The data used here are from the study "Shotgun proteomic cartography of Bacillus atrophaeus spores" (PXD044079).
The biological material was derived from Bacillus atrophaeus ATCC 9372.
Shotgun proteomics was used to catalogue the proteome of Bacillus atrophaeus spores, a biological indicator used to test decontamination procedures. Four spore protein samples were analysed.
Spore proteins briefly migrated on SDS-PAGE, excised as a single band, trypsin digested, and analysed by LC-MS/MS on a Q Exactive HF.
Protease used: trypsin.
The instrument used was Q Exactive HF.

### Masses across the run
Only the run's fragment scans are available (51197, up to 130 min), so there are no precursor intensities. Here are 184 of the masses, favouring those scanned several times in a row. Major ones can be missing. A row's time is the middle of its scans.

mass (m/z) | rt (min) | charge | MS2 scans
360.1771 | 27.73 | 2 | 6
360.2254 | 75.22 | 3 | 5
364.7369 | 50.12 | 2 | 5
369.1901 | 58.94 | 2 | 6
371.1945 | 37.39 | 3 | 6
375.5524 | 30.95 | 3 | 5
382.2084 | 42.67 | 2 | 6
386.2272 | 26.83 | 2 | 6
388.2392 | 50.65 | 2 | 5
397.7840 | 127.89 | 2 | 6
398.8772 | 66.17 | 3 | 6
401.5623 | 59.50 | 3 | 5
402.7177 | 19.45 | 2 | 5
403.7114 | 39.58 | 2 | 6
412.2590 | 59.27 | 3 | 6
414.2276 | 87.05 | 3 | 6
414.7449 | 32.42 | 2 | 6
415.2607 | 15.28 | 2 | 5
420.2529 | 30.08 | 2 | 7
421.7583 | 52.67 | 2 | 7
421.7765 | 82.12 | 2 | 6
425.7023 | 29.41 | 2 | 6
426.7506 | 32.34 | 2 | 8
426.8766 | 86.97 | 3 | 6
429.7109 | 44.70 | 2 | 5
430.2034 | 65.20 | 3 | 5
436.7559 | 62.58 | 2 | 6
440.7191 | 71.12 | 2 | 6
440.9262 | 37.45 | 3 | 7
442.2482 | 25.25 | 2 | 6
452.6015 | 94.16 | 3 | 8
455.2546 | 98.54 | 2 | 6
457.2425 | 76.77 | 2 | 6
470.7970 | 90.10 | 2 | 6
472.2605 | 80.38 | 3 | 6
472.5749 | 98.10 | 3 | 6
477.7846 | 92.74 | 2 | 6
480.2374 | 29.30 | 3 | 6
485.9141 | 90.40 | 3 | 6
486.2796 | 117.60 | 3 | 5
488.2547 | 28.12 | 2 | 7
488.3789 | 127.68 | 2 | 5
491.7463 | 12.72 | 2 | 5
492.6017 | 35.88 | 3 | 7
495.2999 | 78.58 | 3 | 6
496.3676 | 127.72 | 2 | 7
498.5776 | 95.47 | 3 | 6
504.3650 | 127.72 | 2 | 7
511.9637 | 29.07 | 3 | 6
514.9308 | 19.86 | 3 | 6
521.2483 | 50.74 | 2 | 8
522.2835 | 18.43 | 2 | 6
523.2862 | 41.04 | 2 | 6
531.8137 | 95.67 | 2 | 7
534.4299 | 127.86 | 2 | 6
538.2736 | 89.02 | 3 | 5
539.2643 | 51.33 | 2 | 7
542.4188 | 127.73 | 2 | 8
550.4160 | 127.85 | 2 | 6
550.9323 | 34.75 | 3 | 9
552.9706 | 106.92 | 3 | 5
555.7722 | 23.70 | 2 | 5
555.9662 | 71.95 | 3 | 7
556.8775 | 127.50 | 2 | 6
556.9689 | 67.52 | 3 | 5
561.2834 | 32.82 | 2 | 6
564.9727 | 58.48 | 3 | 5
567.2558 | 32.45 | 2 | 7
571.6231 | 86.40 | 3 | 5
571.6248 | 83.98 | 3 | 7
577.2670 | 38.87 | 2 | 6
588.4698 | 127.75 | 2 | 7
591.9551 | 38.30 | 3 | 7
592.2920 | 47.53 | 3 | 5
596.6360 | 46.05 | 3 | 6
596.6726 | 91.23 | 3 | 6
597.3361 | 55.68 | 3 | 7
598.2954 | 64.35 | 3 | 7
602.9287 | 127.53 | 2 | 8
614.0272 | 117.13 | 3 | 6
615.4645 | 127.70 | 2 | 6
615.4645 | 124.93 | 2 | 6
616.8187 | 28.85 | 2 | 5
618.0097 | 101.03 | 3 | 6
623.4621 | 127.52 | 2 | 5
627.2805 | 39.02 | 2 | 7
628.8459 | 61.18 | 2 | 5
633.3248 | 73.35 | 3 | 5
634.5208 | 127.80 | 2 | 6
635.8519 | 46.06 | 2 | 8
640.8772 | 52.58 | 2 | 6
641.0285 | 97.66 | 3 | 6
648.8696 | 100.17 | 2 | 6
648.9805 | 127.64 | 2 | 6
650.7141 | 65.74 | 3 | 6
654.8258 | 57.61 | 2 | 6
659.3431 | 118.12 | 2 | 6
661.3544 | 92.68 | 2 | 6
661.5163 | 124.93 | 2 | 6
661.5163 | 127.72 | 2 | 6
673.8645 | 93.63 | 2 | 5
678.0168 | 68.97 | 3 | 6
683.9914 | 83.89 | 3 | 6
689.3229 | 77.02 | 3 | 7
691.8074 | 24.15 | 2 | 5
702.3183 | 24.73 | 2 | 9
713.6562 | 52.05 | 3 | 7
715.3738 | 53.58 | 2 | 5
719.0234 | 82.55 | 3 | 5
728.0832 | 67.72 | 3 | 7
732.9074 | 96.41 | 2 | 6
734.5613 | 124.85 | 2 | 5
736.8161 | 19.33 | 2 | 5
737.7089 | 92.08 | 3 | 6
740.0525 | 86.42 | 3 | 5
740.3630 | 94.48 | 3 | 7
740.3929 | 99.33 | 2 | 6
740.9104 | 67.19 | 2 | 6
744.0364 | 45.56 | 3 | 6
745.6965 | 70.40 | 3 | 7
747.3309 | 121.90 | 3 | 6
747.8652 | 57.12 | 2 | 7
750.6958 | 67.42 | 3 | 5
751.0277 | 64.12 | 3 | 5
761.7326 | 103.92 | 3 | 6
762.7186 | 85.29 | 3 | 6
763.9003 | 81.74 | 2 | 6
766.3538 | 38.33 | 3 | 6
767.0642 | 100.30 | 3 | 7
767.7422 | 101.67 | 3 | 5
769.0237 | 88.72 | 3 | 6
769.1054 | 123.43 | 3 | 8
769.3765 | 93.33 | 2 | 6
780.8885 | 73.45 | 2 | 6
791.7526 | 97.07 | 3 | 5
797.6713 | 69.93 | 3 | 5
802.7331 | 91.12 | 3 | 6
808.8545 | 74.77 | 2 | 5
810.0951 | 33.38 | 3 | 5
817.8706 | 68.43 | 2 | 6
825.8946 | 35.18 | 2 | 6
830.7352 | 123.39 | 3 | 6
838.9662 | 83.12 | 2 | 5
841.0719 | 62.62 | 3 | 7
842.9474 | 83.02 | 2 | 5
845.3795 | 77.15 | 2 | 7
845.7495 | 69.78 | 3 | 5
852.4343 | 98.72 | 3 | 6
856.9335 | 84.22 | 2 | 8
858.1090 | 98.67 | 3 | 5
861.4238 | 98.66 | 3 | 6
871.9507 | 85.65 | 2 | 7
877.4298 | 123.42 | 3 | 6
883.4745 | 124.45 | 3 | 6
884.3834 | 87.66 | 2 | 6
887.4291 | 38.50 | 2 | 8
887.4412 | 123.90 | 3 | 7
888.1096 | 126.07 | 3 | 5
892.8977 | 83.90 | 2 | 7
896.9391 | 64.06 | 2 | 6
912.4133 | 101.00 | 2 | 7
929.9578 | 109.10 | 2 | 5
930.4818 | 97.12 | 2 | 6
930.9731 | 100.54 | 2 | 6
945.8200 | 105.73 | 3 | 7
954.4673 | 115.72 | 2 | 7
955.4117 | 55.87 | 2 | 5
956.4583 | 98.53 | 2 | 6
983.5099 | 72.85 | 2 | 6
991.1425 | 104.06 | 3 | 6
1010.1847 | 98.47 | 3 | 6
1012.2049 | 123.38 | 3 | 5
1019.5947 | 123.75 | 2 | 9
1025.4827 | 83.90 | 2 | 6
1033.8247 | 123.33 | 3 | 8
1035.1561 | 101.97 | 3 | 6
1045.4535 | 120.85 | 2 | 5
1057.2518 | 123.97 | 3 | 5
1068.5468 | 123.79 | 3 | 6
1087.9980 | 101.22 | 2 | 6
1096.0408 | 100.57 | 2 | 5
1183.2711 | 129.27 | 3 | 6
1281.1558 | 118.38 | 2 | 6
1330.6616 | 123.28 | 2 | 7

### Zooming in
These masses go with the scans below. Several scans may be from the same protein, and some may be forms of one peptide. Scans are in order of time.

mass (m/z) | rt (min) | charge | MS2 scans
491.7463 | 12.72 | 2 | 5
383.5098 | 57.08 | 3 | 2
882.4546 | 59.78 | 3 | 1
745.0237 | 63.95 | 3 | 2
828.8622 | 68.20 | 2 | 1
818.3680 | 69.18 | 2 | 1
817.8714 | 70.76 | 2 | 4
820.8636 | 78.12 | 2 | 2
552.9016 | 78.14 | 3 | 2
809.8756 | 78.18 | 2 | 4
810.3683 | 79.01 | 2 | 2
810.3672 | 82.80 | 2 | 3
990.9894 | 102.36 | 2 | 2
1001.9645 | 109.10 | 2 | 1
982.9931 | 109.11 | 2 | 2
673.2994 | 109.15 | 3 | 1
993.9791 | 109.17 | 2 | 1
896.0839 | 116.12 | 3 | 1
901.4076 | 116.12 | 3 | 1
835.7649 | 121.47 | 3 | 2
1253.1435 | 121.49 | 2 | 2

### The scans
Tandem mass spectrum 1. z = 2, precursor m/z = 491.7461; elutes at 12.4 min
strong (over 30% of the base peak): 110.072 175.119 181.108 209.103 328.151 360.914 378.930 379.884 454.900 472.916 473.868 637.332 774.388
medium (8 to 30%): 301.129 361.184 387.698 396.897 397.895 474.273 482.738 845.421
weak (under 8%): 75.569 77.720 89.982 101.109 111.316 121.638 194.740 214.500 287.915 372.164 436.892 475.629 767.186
Peptide: HAHYIADR (99%)
Protein: Aldehyde dehydrogenase (BATR1942_08325, A0ABM5LXD2)
Peak assignments:
209.103,b2
110.072,Imm-H
774.388,y6
637.332,y5
181.108,a2
175.119,y1
328.151,b3-18
387.698,y6^2
845.421,y7
474.273,y4
301.129,int HY
482.738,p-18^2
361.184,y3
372.164,int AHY

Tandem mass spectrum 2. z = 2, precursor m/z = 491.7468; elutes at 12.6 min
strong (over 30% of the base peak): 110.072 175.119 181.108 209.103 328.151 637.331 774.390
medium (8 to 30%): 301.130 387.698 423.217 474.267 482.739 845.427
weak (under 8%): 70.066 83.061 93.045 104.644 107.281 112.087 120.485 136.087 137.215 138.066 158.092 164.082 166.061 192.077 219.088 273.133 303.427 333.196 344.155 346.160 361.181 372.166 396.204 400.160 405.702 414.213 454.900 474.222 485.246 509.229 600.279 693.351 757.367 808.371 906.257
The same precursor as scan 1 and at about the same time. Recurring here: scan 1's b2, y1, y3, y4, y5, y6, y6^2 and y7.
Peptide: HAHYIADR (99%)
Protein: Aldehyde dehydrogenase (BATR1942_08325, A0ABM5LXD2)
Peak assignments:
209.103,b2
110.072,Imm-H
774.390,y6
637.331,y5
181.108,a2
175.119,y1
328.151,b3-18
387.698,y6^2
845.427,y7
482.739,p-18^2
474.267,y4
423.217,y7^2
301.130,int HY
361.181,y3
273.133,int HY-28
346.160,b3
372.166,int AHY
757.367,y6-17
509.229,b4
158.092,y1-17
344.155,y3-17
414.213,y7-18^2
112.087,Imm-R-17
808.371,b7
693.351,b6

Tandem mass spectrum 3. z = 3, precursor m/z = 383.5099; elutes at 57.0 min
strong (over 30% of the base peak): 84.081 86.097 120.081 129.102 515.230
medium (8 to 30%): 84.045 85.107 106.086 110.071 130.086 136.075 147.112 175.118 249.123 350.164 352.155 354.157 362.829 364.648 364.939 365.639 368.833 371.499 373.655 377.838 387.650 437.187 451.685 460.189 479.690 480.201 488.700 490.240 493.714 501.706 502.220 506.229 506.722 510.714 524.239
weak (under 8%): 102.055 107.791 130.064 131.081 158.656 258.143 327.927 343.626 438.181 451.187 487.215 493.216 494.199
Peptide: unknown

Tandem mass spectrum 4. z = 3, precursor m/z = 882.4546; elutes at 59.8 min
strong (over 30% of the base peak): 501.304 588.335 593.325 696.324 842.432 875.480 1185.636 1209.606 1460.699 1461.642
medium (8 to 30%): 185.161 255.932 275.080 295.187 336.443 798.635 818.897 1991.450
Peptide: none found

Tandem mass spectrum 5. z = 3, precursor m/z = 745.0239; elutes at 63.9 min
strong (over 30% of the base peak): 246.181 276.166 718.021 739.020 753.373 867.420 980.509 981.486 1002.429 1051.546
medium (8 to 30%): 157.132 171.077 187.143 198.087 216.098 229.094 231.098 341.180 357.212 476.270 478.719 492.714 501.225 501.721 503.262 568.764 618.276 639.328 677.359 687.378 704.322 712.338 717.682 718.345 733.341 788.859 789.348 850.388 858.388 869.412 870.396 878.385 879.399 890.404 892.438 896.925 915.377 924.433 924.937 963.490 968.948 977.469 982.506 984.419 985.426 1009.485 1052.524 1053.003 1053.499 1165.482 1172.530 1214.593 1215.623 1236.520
Peptide: QSGLGREM[+15.9949]GSYALNNYTEVK (99%)
Protein: Aldehyde dehydrogenase (BATR1942_08325, A0ABM5LXD2)
Peak assignments:
867.420,y7
739.020,p-18^3
980.509,y8
1051.546,y9
1002.429,b10-17
246.181,y2
753.373,y6
1053.499,y19^2+i
476.270,y4
1236.520,b12-17
618.276,b12-18^2
1009.485,y18^2
1165.482,b11-17
1214.593,y10
788.859,b15-18^2
789.348,b15-17^2
924.937,y16^2+i
1053.003,y19^2
639.328,y5
198.087,b2-18
850.388,y7-17
216.098,b2
870.396,b16-18^2
501.721,b10-17^2
229.094,int NN
357.212,y3-18
501.225,b10-18^2
924.433,y16^2
892.438,y16-64^2
879.399,b16^2
231.098,int TE

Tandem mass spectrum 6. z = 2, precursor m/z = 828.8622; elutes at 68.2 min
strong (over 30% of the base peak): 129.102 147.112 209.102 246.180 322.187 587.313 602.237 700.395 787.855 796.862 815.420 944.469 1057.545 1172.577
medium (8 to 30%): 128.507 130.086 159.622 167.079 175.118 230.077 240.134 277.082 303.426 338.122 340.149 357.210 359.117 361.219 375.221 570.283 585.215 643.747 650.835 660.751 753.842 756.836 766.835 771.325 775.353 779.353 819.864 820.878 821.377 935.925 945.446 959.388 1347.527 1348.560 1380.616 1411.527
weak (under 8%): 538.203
Peptide: EM[+15.9949]GSYALNNYTEVK with a sodium ion in place of a proton (+21.982 Da); the site is not settled (25%) or other (75%)
Protein: Aldehyde dehydrogenase (BATR1942_08325, A0ABM5LXD2), if the peptide is right
Peak assignments:
129.102,y1-18
246.180,y2
147.112,y1
819.864,p-18^2
130.086,y1-17
1347.527,b12-64
1411.527,b12
1380.616,y12
277.082,b2
775.353,y6

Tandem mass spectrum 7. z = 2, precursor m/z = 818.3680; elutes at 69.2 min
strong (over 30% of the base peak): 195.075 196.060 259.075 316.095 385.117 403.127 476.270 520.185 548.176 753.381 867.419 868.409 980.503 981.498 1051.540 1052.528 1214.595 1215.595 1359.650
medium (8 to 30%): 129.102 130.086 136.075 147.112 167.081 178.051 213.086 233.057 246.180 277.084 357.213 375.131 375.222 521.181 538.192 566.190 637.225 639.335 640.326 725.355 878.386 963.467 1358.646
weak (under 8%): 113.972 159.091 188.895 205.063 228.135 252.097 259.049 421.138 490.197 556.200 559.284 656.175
Relative to scan 5, this peptide measures about 597.33 Da lighter. Recurring here: that scan's y2, y4, y5 and y6.
Peptide: EM[+15.9949]GSYALN[+0.9840]NYTEVK (65%) or EM[+15.9949]GSYALNNYTEVK at M+1 (30%)
Either deamidation, or the instrument picked a heavier isotope.
Protein: Aldehyde dehydrogenase (BATR1942_08325, A0ABM5LXD2)
Peak assignments, assuming the first:
868.409,y7
981.498,y8
259.075,b2-18
1052.528,y9
403.127,b4-18
1359.650,y12
1215.595,y10
753.381,y6
316.095,b3-18
476.270,y4
639.335,y5
566.190,b5-18
136.075,Imm-Y
637.225,b6-18
147.112,y1
277.084,b2
246.180,y2
213.086,b2-64
129.102,y1-18
357.213,y3-18
963.467,y8-18
375.222,y3
130.086,y1-17
205.063,int M[+15.9949]G
421.138,b4

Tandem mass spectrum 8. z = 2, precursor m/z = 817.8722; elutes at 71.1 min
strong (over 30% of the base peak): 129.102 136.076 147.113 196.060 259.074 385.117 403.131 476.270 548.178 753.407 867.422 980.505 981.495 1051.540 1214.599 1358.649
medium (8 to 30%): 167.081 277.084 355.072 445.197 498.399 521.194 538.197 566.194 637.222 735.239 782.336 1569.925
Against scan 5, this peptide measures about 598.32 Da lighter. The peaks in common include scan 5's y4, y7, y8, y9 and y10.
Peptide: EM[+15.9949]GSYALNNYTEVK (99%)
Protein: Aldehyde dehydrogenase (BATR1942_08325, A0ABM5LXD2)
Peak assignments:
1051.540,y9
980.505,y8
867.422,y7
129.102,y1-18
259.074,b2-18
403.131,b4-18
136.076,Imm-Y
1358.649,y12
147.113,y1
1214.599,y10
476.270,y4
566.194,b5-18
277.084,b2
637.222,b6-18

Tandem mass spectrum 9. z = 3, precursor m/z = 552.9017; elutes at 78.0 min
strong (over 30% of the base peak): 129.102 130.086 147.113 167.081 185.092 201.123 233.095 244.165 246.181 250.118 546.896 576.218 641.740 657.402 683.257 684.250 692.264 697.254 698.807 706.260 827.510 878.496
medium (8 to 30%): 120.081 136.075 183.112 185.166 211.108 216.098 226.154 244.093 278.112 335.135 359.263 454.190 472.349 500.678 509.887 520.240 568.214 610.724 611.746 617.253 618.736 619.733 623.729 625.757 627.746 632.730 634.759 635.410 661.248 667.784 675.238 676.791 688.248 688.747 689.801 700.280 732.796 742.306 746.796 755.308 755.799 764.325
Peptide: EMGSYALNNYTEVK with a calcium ion in place of two protons (+37.947 Da); the site is not settled (40%) or other (60%)
Protein: Aldehyde dehydrogenase (BATR1942_08325, A0ABM5LXD2), if the peptide is right
Peak assignments:
129.102,y1-18
147.113,y1
130.086,y1-17
246.181,y2
546.896,p-18^3
698.807,y12^2
233.095,a2
689.801,y12-18^2
136.075,Imm-Y
764.325,y13^2
509.887,y13^3

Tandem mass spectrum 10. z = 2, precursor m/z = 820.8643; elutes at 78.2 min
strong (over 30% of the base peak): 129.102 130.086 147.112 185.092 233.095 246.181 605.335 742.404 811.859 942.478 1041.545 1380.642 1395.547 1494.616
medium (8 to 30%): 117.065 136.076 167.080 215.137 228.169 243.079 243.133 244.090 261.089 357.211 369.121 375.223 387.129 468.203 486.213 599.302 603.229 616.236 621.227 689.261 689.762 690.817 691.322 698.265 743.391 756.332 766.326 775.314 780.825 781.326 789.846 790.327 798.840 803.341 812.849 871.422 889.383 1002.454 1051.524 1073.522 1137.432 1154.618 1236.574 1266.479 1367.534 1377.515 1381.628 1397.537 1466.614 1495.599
Peptide: EMGSYALNNYTEVK, carrying a sodium ion in place of a proton (+21.982 Da) at an undetermined site (40%) or other (60%)
Protein: Aldehyde dehydrogenase (BATR1942_08325, A0ABM5LXD2), if the peptide is right
Peak assignments:
1395.547,b12
246.181,y2
147.112,y1
811.859,p-18^2
129.102,y1-18
233.095,a2
130.086,y1-17
1380.642,y12
1494.616,b13
1073.522,y9
136.076,Imm-Y
1236.574,y10
243.079,b2-18
621.227,b6-18
691.322,y12^2+i
1466.614,a13
228.169,y2-18
387.129,b4-18
261.089,b2
690.817,y12^2

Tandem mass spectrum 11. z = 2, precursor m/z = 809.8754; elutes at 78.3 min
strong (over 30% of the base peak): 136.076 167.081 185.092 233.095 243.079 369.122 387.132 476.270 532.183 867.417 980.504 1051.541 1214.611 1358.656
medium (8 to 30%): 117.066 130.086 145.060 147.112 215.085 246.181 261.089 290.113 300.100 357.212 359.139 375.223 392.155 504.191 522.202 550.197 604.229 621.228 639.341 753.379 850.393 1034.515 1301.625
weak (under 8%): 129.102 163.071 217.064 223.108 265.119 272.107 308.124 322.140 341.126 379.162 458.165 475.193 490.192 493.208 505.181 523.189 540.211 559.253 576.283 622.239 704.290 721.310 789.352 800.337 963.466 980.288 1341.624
Against scan 8, this peptide measures about 15.99 Da lighter. Shared peaks include that scan's y1, y4, y7, y8, y9, y10 and y12. Shifted by that mass: that scan's b2 to 261.089.
Peptide: EMGSYALNNYTEVK (99%)
Protein: Aldehyde dehydrogenase (BATR1942_08325, A0ABM5LXD2)
Peak assignments:
980.504,y8
1051.541,y9
867.417,y7
233.095,a2
136.076,Imm-Y
243.079,b2-18
387.132,b4-18
1358.656,y12
1214.611,y10
476.270,y4
753.379,y6
246.181,y2
550.197,b5-18
117.066,int GS-28
621.228,b6-18
147.112,y1
261.089,b2
1301.625,y11
300.100,b3-18
290.113,a3
357.212,y3-18
375.223,y3
1034.515,y9-17
392.155,int NNY
130.086,y1-17
145.060,int GS
850.393,y7-17
129.102,y1-18
308.124,int GSY
379.162,int NYT
963.466,y8-17
1341.624,y12-17
265.119,int YT
322.140,int SYA

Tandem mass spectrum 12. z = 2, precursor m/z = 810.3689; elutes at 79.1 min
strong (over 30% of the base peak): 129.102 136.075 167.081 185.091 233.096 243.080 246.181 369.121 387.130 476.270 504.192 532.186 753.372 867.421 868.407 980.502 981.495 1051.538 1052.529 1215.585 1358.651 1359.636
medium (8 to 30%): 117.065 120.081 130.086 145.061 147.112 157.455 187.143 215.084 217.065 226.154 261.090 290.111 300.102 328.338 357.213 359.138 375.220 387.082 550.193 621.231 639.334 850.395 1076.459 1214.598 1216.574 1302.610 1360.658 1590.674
Relative to scan 11, the neutral mass is about 0.99 Da heavier. The peaks in common include that scan's b2, y1, y2, y3, y4 and y6. Moved by the same mass: scan 11's y7 to 868.407, y8 to 981.495, y9 to 1052.529, y10 to 1215.585, y11 to 1302.610.
Peptide: EMGSYALN[+0.9840]NYTEVK (80%) or EMGSYALNNYTEVK at M+1 (10%)
Either deamidation, or the instrument picked a heavier isotope.
Protein: Aldehyde dehydrogenase (BATR1942_08325, A0ABM5LXD2)
Peak assignments, assuming the first:
868.407,y7
981.495,y8
1052.529,y9
136.075,Imm-Y
233.096,a2
243.080,b2-18
387.130,b4-18
476.270,y4
753.372,y6
1359.636,y12
1215.585,y10
246.181,y2
129.102,y1-18
147.112,y1
639.334,y5
550.193,b5-18
117.065,int GS-28
621.231,b6-18
261.090,b2
290.111,a3
300.102,b3-18
357.213,y3-18
1302.610,y11
850.395,y7-18
145.061,int GS
375.220,y3
130.086,y1-17

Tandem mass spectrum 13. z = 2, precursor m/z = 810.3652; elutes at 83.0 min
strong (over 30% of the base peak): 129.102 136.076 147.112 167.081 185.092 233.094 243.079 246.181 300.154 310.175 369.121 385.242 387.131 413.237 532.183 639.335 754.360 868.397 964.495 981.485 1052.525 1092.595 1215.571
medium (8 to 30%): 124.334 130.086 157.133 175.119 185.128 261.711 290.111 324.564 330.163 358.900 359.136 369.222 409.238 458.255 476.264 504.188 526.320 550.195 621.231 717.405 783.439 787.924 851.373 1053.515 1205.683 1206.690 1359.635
Compared with scan 11, this peptide measures about 0.98 Da heavier. Shared peaks include scan 11's y1, y2 and y4. Shifted by that mass: that scan's y6 to 754.360, y7 to 868.397, y8 to 981.485, y9 to 1052.525, y10 to 1215.571.
Peptide: EMGSYALNN[+0.9840]YTEVK (98%)
Protein: Aldehyde dehydrogenase (BATR1942_08325, A0ABM5LXD2)
Peak assignments:
981.485,y8
868.397,y7
1052.525,y9
136.076,Imm-Y
639.335,y5
129.102,y1-18
233.094,a2
754.360,y6
147.112,y1
243.079,b2-18
387.131,b4-18
1215.571,y10
246.181,y2
1359.635,y12
476.264,y4
550.195,b5-18
185.128,int AL
130.086,y1-17
851.373,y7-17
290.111,a3
621.231,b6-18
330.163,int TEV
458.255,y4-18
157.133,int AL-28

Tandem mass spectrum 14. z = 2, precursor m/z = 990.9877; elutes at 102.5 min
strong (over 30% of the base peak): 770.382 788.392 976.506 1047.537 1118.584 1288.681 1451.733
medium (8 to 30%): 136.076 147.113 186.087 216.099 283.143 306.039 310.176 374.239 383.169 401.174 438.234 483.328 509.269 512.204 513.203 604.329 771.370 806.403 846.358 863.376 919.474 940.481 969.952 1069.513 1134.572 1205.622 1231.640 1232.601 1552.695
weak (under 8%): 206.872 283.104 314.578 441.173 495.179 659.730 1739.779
Peptide: ANNTEYGLAAGLW[+15.9949]TENLK (90%)
Protein: Aldehyde dehydrogenase (BATR1942_08325, A0ABM5LXD2)
Peak assignments:
788.392,y6-18
976.506,y8
1118.584,y10
1047.537,y9
1288.681,y12
1451.733,y13
806.403,y6
186.087,b2
604.329,y5
136.076,Imm-Y
216.099,int NT
513.203,b5-17
383.169,b4-18
846.358,b8-17
919.474,y7
512.204,b5-18
374.239,y3
147.113,y1
401.174,b4
863.376,b8
283.104,b3-17

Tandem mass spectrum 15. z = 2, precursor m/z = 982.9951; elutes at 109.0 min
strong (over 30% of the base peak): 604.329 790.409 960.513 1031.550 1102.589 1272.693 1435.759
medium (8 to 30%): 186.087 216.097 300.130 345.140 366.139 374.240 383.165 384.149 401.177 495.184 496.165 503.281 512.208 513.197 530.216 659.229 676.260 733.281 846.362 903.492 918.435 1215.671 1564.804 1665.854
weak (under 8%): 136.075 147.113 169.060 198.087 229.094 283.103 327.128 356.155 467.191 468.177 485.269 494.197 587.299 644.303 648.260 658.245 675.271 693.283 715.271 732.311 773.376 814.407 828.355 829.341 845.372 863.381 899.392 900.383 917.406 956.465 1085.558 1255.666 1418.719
Compared with scan 14, the neutral mass is about 15.99 Da lighter. The peaks in common include scan 14's b2, b4, b8, y1, y3 and y5. Moved by the same mass: that scan's y6 to 790.409, y7 to 903.492, y8 to 960.513, y9 to 1031.550, y10 to 1102.589.
Peptide: ANNTEYGLAAGLWTENLK (90%)
Protein: Aldehyde dehydrogenase (BATR1942_08325, A0ABM5LXD2)
Peak assignments:
1102.589,y10
1272.693,y12
1031.550,y9
960.513,y8
1435.759,y13
790.409,y6
604.329,y5
186.087,b2
1215.671,y11
1564.804,y14
374.240,y3
512.208,b5-18
216.097,int NT
503.281,y4
383.165,b4-18
903.492,y7
401.177,b4
846.362,b8-17
300.130,b3
513.197,b5-17
676.260,b6-17
345.140,int NTE
530.216,b5
384.149,b4-17
1665.854,y15
733.281,b7-17
229.094,int NN
327.128,int NTE-18
917.406,b9-17
773.376,y6-17
283.103,b3-17
147.113,y1
845.372,b8-18
675.271,b6-18
136.075,Imm-Y
1418.719,y13-17
169.060,b2-17
485.269,y4-18
863.381,b8
587.299,y5-17
1255.666,y12-17
198.087,int NT-18
693.283,b6
1085.558,y10-17

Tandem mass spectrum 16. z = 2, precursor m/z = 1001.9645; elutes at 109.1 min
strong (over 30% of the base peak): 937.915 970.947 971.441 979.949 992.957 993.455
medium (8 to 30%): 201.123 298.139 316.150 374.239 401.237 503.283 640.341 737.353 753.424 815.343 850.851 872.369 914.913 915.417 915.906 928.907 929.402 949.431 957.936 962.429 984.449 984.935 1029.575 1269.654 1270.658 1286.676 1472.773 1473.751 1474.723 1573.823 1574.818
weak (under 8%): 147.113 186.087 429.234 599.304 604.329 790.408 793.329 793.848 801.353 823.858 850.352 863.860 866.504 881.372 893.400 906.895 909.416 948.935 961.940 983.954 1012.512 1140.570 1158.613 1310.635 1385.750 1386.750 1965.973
Peptide: no peptide assigned

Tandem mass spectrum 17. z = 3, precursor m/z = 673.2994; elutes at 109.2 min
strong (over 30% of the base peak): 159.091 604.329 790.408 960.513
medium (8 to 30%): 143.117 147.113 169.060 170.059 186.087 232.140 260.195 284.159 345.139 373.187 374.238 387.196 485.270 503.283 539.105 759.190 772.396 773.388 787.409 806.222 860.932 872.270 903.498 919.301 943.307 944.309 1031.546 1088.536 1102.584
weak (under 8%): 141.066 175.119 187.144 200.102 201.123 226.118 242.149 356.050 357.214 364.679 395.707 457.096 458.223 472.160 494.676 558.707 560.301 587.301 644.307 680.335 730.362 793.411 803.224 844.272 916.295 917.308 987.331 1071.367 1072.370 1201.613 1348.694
Compared with scan 15, the neutral mass is about 52.90 Da heavier. The peaks in common include that scan's y3, y4, y5, y6, y7, y8, y9 and y10. Shifted by that mass: scan 15's b8 to 916.295.
Peptide: ANNTEYGLAAGLWTENLK and an iron(III) ion in place of three protons (+52.911 Da), position not fixed by the fragments (90%)
Protein: Aldehyde dehydrogenase (BATR1942_08325, A0ABM5LXD2)
Peak assignments:
790.408,y6
604.329,y5
960.513,y8
159.091,Imm-W
1031.546,y9
503.283,y4
374.238,y3
186.087,b2
903.498,y7
387.196,y6-17^2
147.113,y1
772.396,y6-18
260.195,y2
1102.584,y10
345.139,int TEN
773.388,y6-17
169.060,b2-17
485.270,y4-18
803.224,b7
357.214,y3-17
200.102,int AAG
395.707,y6^2
458.223,int TENL
587.301,y5-17
916.295,b8
242.149,int GLA
987.331,b9

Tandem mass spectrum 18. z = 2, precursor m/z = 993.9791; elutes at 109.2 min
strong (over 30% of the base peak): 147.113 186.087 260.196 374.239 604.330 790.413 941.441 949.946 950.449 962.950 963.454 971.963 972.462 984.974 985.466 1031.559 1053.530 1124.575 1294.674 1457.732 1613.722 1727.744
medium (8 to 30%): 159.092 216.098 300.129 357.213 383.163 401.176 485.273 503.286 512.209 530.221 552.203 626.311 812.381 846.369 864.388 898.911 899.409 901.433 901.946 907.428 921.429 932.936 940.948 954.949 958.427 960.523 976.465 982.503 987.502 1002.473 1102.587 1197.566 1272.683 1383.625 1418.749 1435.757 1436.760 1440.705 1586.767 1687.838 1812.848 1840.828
Compared with scan 15, the neutral mass is about 21.97 Da heavier. Recurring here: that scan's y4, y5, y6, y8, y9, y10, y12 and y13. Shifted by that mass: scan 15's y14 to 1586.767, y15 to 1687.838.
Peptide: ANNTEYGLAAGLWTENLK plus a sodium ion in place of a proton (+21.982 Da), site not determined (90%)
Protein: Aldehyde dehydrogenase (BATR1942_08325, A0ABM5LXD2)
Peak assignments:
985.466,p-17^2
374.239,y3
950.449,y17-17^2+i
260.196,y2
604.330,y5
147.113,y1
984.974,p-18^2
1613.722,b15
186.087,b2
790.413,y6
949.946,y17-17^2
1031.559,y9
1727.744,b16
1586.767,y14
1272.683,y12
1102.587,y10
960.523,y8
901.433,y16^2
503.286,y4
1197.566,b12
1436.760,y13+i
401.176,b4
1435.757,y13
383.163,b4-18
552.203,b5
357.213,y3-17
300.129,b3
1383.625,b13
1418.749,y13-17
159.092,Imm-W
216.098,int NT
1687.838,y15
485.273,y4-18
1840.828,b17
1812.848,a17

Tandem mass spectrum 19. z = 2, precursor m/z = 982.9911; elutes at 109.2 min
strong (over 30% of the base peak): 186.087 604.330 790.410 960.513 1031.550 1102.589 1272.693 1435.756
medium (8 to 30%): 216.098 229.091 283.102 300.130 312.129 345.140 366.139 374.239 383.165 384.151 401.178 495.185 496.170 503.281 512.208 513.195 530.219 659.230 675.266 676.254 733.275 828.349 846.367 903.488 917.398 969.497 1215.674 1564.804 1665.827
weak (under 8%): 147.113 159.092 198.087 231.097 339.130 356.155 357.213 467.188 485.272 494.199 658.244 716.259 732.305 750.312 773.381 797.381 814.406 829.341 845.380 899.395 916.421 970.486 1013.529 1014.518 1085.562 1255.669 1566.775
The same precursor as scan 15 and at about the same time. Recurring here: that scan's y7, y8, y9, y10, y11, y12, y13 and y14.
Peptide: ANNTEYGLAAGLWTENLK (99%)
Protein: Aldehyde dehydrogenase (BATR1942_08325, A0ABM5LXD2)
Peak assignments:
1102.589,y10
1272.693,y12
1031.550,y9
960.513,y8
1435.756,y13
790.410,y6
604.330,y5
186.087,b2
374.239,y3
1215.674,y11
503.281,y4
1564.804,y14
512.208,b5-18
383.165,b4-18
216.098,int NT
903.488,y7
401.178,b4
513.195,b5-17
300.130,b3
846.367,b8-17
676.254,b6-17
345.140,int NTE
283.102,b3-17
733.275,b7-17
530.219,b5
917.398,b9-17
229.091,int NN
675.266,b6-18
384.151,b4-17
147.113,y1
845.380,b8-18
357.213,y3-17
231.097,int TE
198.087,int NT-18
485.272,y4-18
1255.669,y12-17
916.421,b9-18
1014.518,y9-17
773.381,y6-17
1085.562,y10-17
159.092,Imm-W

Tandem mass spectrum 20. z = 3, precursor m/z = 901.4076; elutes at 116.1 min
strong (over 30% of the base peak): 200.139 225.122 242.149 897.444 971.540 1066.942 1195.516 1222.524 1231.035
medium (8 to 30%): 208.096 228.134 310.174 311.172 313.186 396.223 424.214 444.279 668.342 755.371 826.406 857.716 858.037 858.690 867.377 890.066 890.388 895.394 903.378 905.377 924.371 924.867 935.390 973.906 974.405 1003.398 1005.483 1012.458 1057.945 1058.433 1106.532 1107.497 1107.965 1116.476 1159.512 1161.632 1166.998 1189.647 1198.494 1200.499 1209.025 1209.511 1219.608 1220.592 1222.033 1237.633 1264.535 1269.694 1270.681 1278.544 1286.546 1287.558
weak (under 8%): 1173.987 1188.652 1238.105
Peptide: LQAGTVWVNC[+57.0215]YNVFDAASPFGGYK with a calcium ion in place of two protons (+37.947 Da) (unlocalised) (90%)
Protein: Aldehyde dehydrogenase (BATR1942_08325, A0ABM5LXD2)
Peak assignments:
242.149,b2
1231.035,y22^2
1066.942,y18^2
1222.524,y22-17^2
1195.516,y21^2
225.122,b2-17
897.444,y9
1222.033,y22-18^2
974.405,y17^2+i
668.342,y6
1166.998,y20^2
1116.476,y19^2
313.186,b3
826.406,y8
924.867,y16^2+i
1058.433,y18-17^2
755.371,y7
973.906,y17^2
924.371,y16^2
424.214,y4
1278.544,y12-18
1286.546,y23-17^2
1057.945,y18-18^2
895.394,p-18^3
1107.965,y19-17^2
310.174,y2

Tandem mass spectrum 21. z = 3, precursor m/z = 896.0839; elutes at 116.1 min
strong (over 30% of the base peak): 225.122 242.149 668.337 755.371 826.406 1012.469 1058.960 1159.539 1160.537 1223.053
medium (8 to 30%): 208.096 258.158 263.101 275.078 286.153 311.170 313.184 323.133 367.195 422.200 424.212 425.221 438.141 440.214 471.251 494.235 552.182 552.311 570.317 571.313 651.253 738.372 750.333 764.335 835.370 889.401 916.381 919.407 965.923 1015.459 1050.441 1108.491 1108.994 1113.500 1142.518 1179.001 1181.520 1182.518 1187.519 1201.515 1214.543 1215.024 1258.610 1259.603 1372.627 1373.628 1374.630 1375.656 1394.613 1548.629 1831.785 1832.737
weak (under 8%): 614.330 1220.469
Peptide: not identified

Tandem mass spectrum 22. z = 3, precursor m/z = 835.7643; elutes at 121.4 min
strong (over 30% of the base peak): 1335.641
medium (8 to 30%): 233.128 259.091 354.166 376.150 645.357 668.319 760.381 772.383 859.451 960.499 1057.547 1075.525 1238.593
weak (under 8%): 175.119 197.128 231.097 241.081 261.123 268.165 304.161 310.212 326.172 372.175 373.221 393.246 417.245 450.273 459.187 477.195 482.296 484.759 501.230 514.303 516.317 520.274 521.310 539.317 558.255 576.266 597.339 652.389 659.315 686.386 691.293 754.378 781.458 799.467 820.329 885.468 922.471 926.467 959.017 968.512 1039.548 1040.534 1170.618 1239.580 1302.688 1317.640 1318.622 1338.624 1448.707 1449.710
Peptide: EEIFGPVLTAIPYDTVDEVIER (99%)
Protein: Aldehyde dehydrogenase (BATR1942_08325, A0ABM5LXD2)
Peak assignments:
1335.641,y11
1075.525,y9
760.381,y6
960.499,y8
233.128,int PY-28
668.319,y11^2
645.357,y5
1238.593,y10
259.091,b2
376.150,int PYD
859.451,y7
772.383,b7
1057.547,b10
354.166,b3-18
175.119,y1
1039.548,b10-18
501.230,b4-18
197.128,int PV
261.123,int PY
885.468,b8
968.512,b9-18
372.175,b3
754.378,b7-18
516.317,y4
1317.640,y11-18
417.245,y3
477.195,int PYDT
558.255,b5-18
576.266,b5
231.097,a2
1318.622,y11-17
241.081,b2-18
659.315,y11-18^2
304.161,y2
691.293,int PYDTVD
310.212,int PVL
482.296,int PVLTA

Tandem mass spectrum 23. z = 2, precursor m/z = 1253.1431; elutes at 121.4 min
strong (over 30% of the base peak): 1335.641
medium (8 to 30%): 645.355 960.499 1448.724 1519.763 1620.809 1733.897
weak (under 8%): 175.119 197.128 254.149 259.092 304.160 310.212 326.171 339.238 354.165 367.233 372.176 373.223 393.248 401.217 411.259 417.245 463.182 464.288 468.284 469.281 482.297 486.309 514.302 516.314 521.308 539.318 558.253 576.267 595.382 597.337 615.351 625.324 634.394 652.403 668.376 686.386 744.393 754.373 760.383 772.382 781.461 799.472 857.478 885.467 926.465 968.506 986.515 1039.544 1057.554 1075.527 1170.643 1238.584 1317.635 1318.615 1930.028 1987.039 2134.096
Same neutral mass as scan 22, in a different charge state and at about the same time. Shared peaks include scan 22's y3, y4, y5, y6, y8, y9, y10 and y11.
Peptide: EEIFGPVLTAIPYDTVDEVIER (99%)
Protein: Aldehyde dehydrogenase (BATR1942_08325, A0ABM5LXD2)
Peak assignments:
1335.641,y11
1620.809,y14
1448.724,y12
1519.763,y13
1733.897,y15
960.499,y8
645.355,y5
259.092,b2
1930.028,y17
372.176,b3
1987.039,y18
772.382,b7
885.467,b8
1057.554,b10
482.297,int PVLTA
1039.544,b10-18
754.373,b7-18
417.245,y3
401.217,int FGPV
354.165,b3-18
516.314,y4
254.149,int GPV
175.119,y1
310.212,int PVL
760.383,y6
744.393,a7
197.128,int PV
1238.584,y10
576.267,b5
595.382,int PVLTAI
558.253,b5-18
367.233,int GPVL
1075.527,y9
986.515,b9
304.160,y2
1317.635,y11-18
968.506,b9-18
1170.643,b11
1318.615,y11-17
411.259,int PVLT
857.478,a8
2134.096,y19

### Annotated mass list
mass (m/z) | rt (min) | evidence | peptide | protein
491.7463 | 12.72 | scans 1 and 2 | HAHYIADR | Aldehyde dehydrogenase (A0ABM5LXD2)
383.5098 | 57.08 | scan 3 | not assigned | -
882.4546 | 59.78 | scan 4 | not assigned | -
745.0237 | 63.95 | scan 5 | QSGLGREM[+15.9949]GSYALNNYTEVK | Aldehyde dehydrogenase (A0ABM5LXD2)
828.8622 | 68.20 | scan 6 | EM[+15.9949]GSYALNNYTEVK and a sodium ion in place of a proton (+21.982 Da), position not fixed by the fragments (only a guess) | Aldehyde dehydrogenase (A0ABM5LXD2), if the peptide is right
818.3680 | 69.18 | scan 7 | EM[+15.9949]GSYALN[+0.9840]NYTEVK (uncertain) | Aldehyde dehydrogenase (A0ABM5LXD2)
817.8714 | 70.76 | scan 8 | EM[+15.9949]GSYALNNYTEVK | Aldehyde dehydrogenase (A0ABM5LXD2)
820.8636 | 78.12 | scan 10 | EMGSYALNNYTEVK plus a sodium ion in place of a proton (+21.982 Da), site not determined (only a guess) | Aldehyde dehydrogenase (A0ABM5LXD2), if the peptide is right
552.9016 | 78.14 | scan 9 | EMGSYALNNYTEVK with a calcium ion in place of two protons (+37.947 Da); the site is not settled (only a guess) | Aldehyde dehydrogenase (A0ABM5LXD2), if the peptide is right
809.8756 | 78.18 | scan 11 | EMGSYALNNYTEVK | Aldehyde dehydrogenase (A0ABM5LXD2)
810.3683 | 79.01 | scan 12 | EMGSYALN[+0.9840]NYTEVK (uncertain) | Aldehyde dehydrogenase (A0ABM5LXD2)
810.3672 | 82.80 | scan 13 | EMGSYALNN[+0.9840]YTEVK | Aldehyde dehydrogenase (A0ABM5LXD2)
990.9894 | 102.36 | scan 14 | ANNTEYGLAAGLW[+15.9949]TENLK | Aldehyde dehydrogenase (A0ABM5LXD2)
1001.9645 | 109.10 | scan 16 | not assigned | -
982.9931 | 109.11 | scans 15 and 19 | ANNTEYGLAAGLWTENLK | Aldehyde dehydrogenase (A0ABM5LXD2)
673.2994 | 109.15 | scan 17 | ANNTEYGLAAGLWTENLK with an iron(III) ion in place of three protons (+52.911 Da) (unlocalised) | Aldehyde dehydrogenase (A0ABM5LXD2)
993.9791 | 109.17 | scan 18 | ANNTEYGLAAGLWTENLK with a sodium ion in place of a proton (+21.982 Da); the site is not settled | Aldehyde dehydrogenase (A0ABM5LXD2)
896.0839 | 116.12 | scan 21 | not assigned | -
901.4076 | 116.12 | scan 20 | LQAGTVWVNC[+57.0215]YNVFDAASPFGGYK with a calcium ion in place of two protons (+37.947 Da) (unlocalised) | Aldehyde dehydrogenase (A0ABM5LXD2)
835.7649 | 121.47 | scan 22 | EEIFGPVLTAIPYDTVDEVIER | Aldehyde dehydrogenase (A0ABM5LXD2)
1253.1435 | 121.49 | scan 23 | EEIFGPVLTAIPYDTVDEVIER | Aldehyde dehydrogenase (A0ABM5LXD2)

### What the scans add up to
- Scans 1, 2, 5, 7, 8, 11, 12, 13, 14, 15, 17, 18, 19, 20, 22 and 23: 6 peptides of Aldehyde dehydrogenase (BATR1942_08325, A0ABM5LXD2). These scans cover residues 396-487 of its 495 residues. Scans 6, 9 and 10 may belong here too.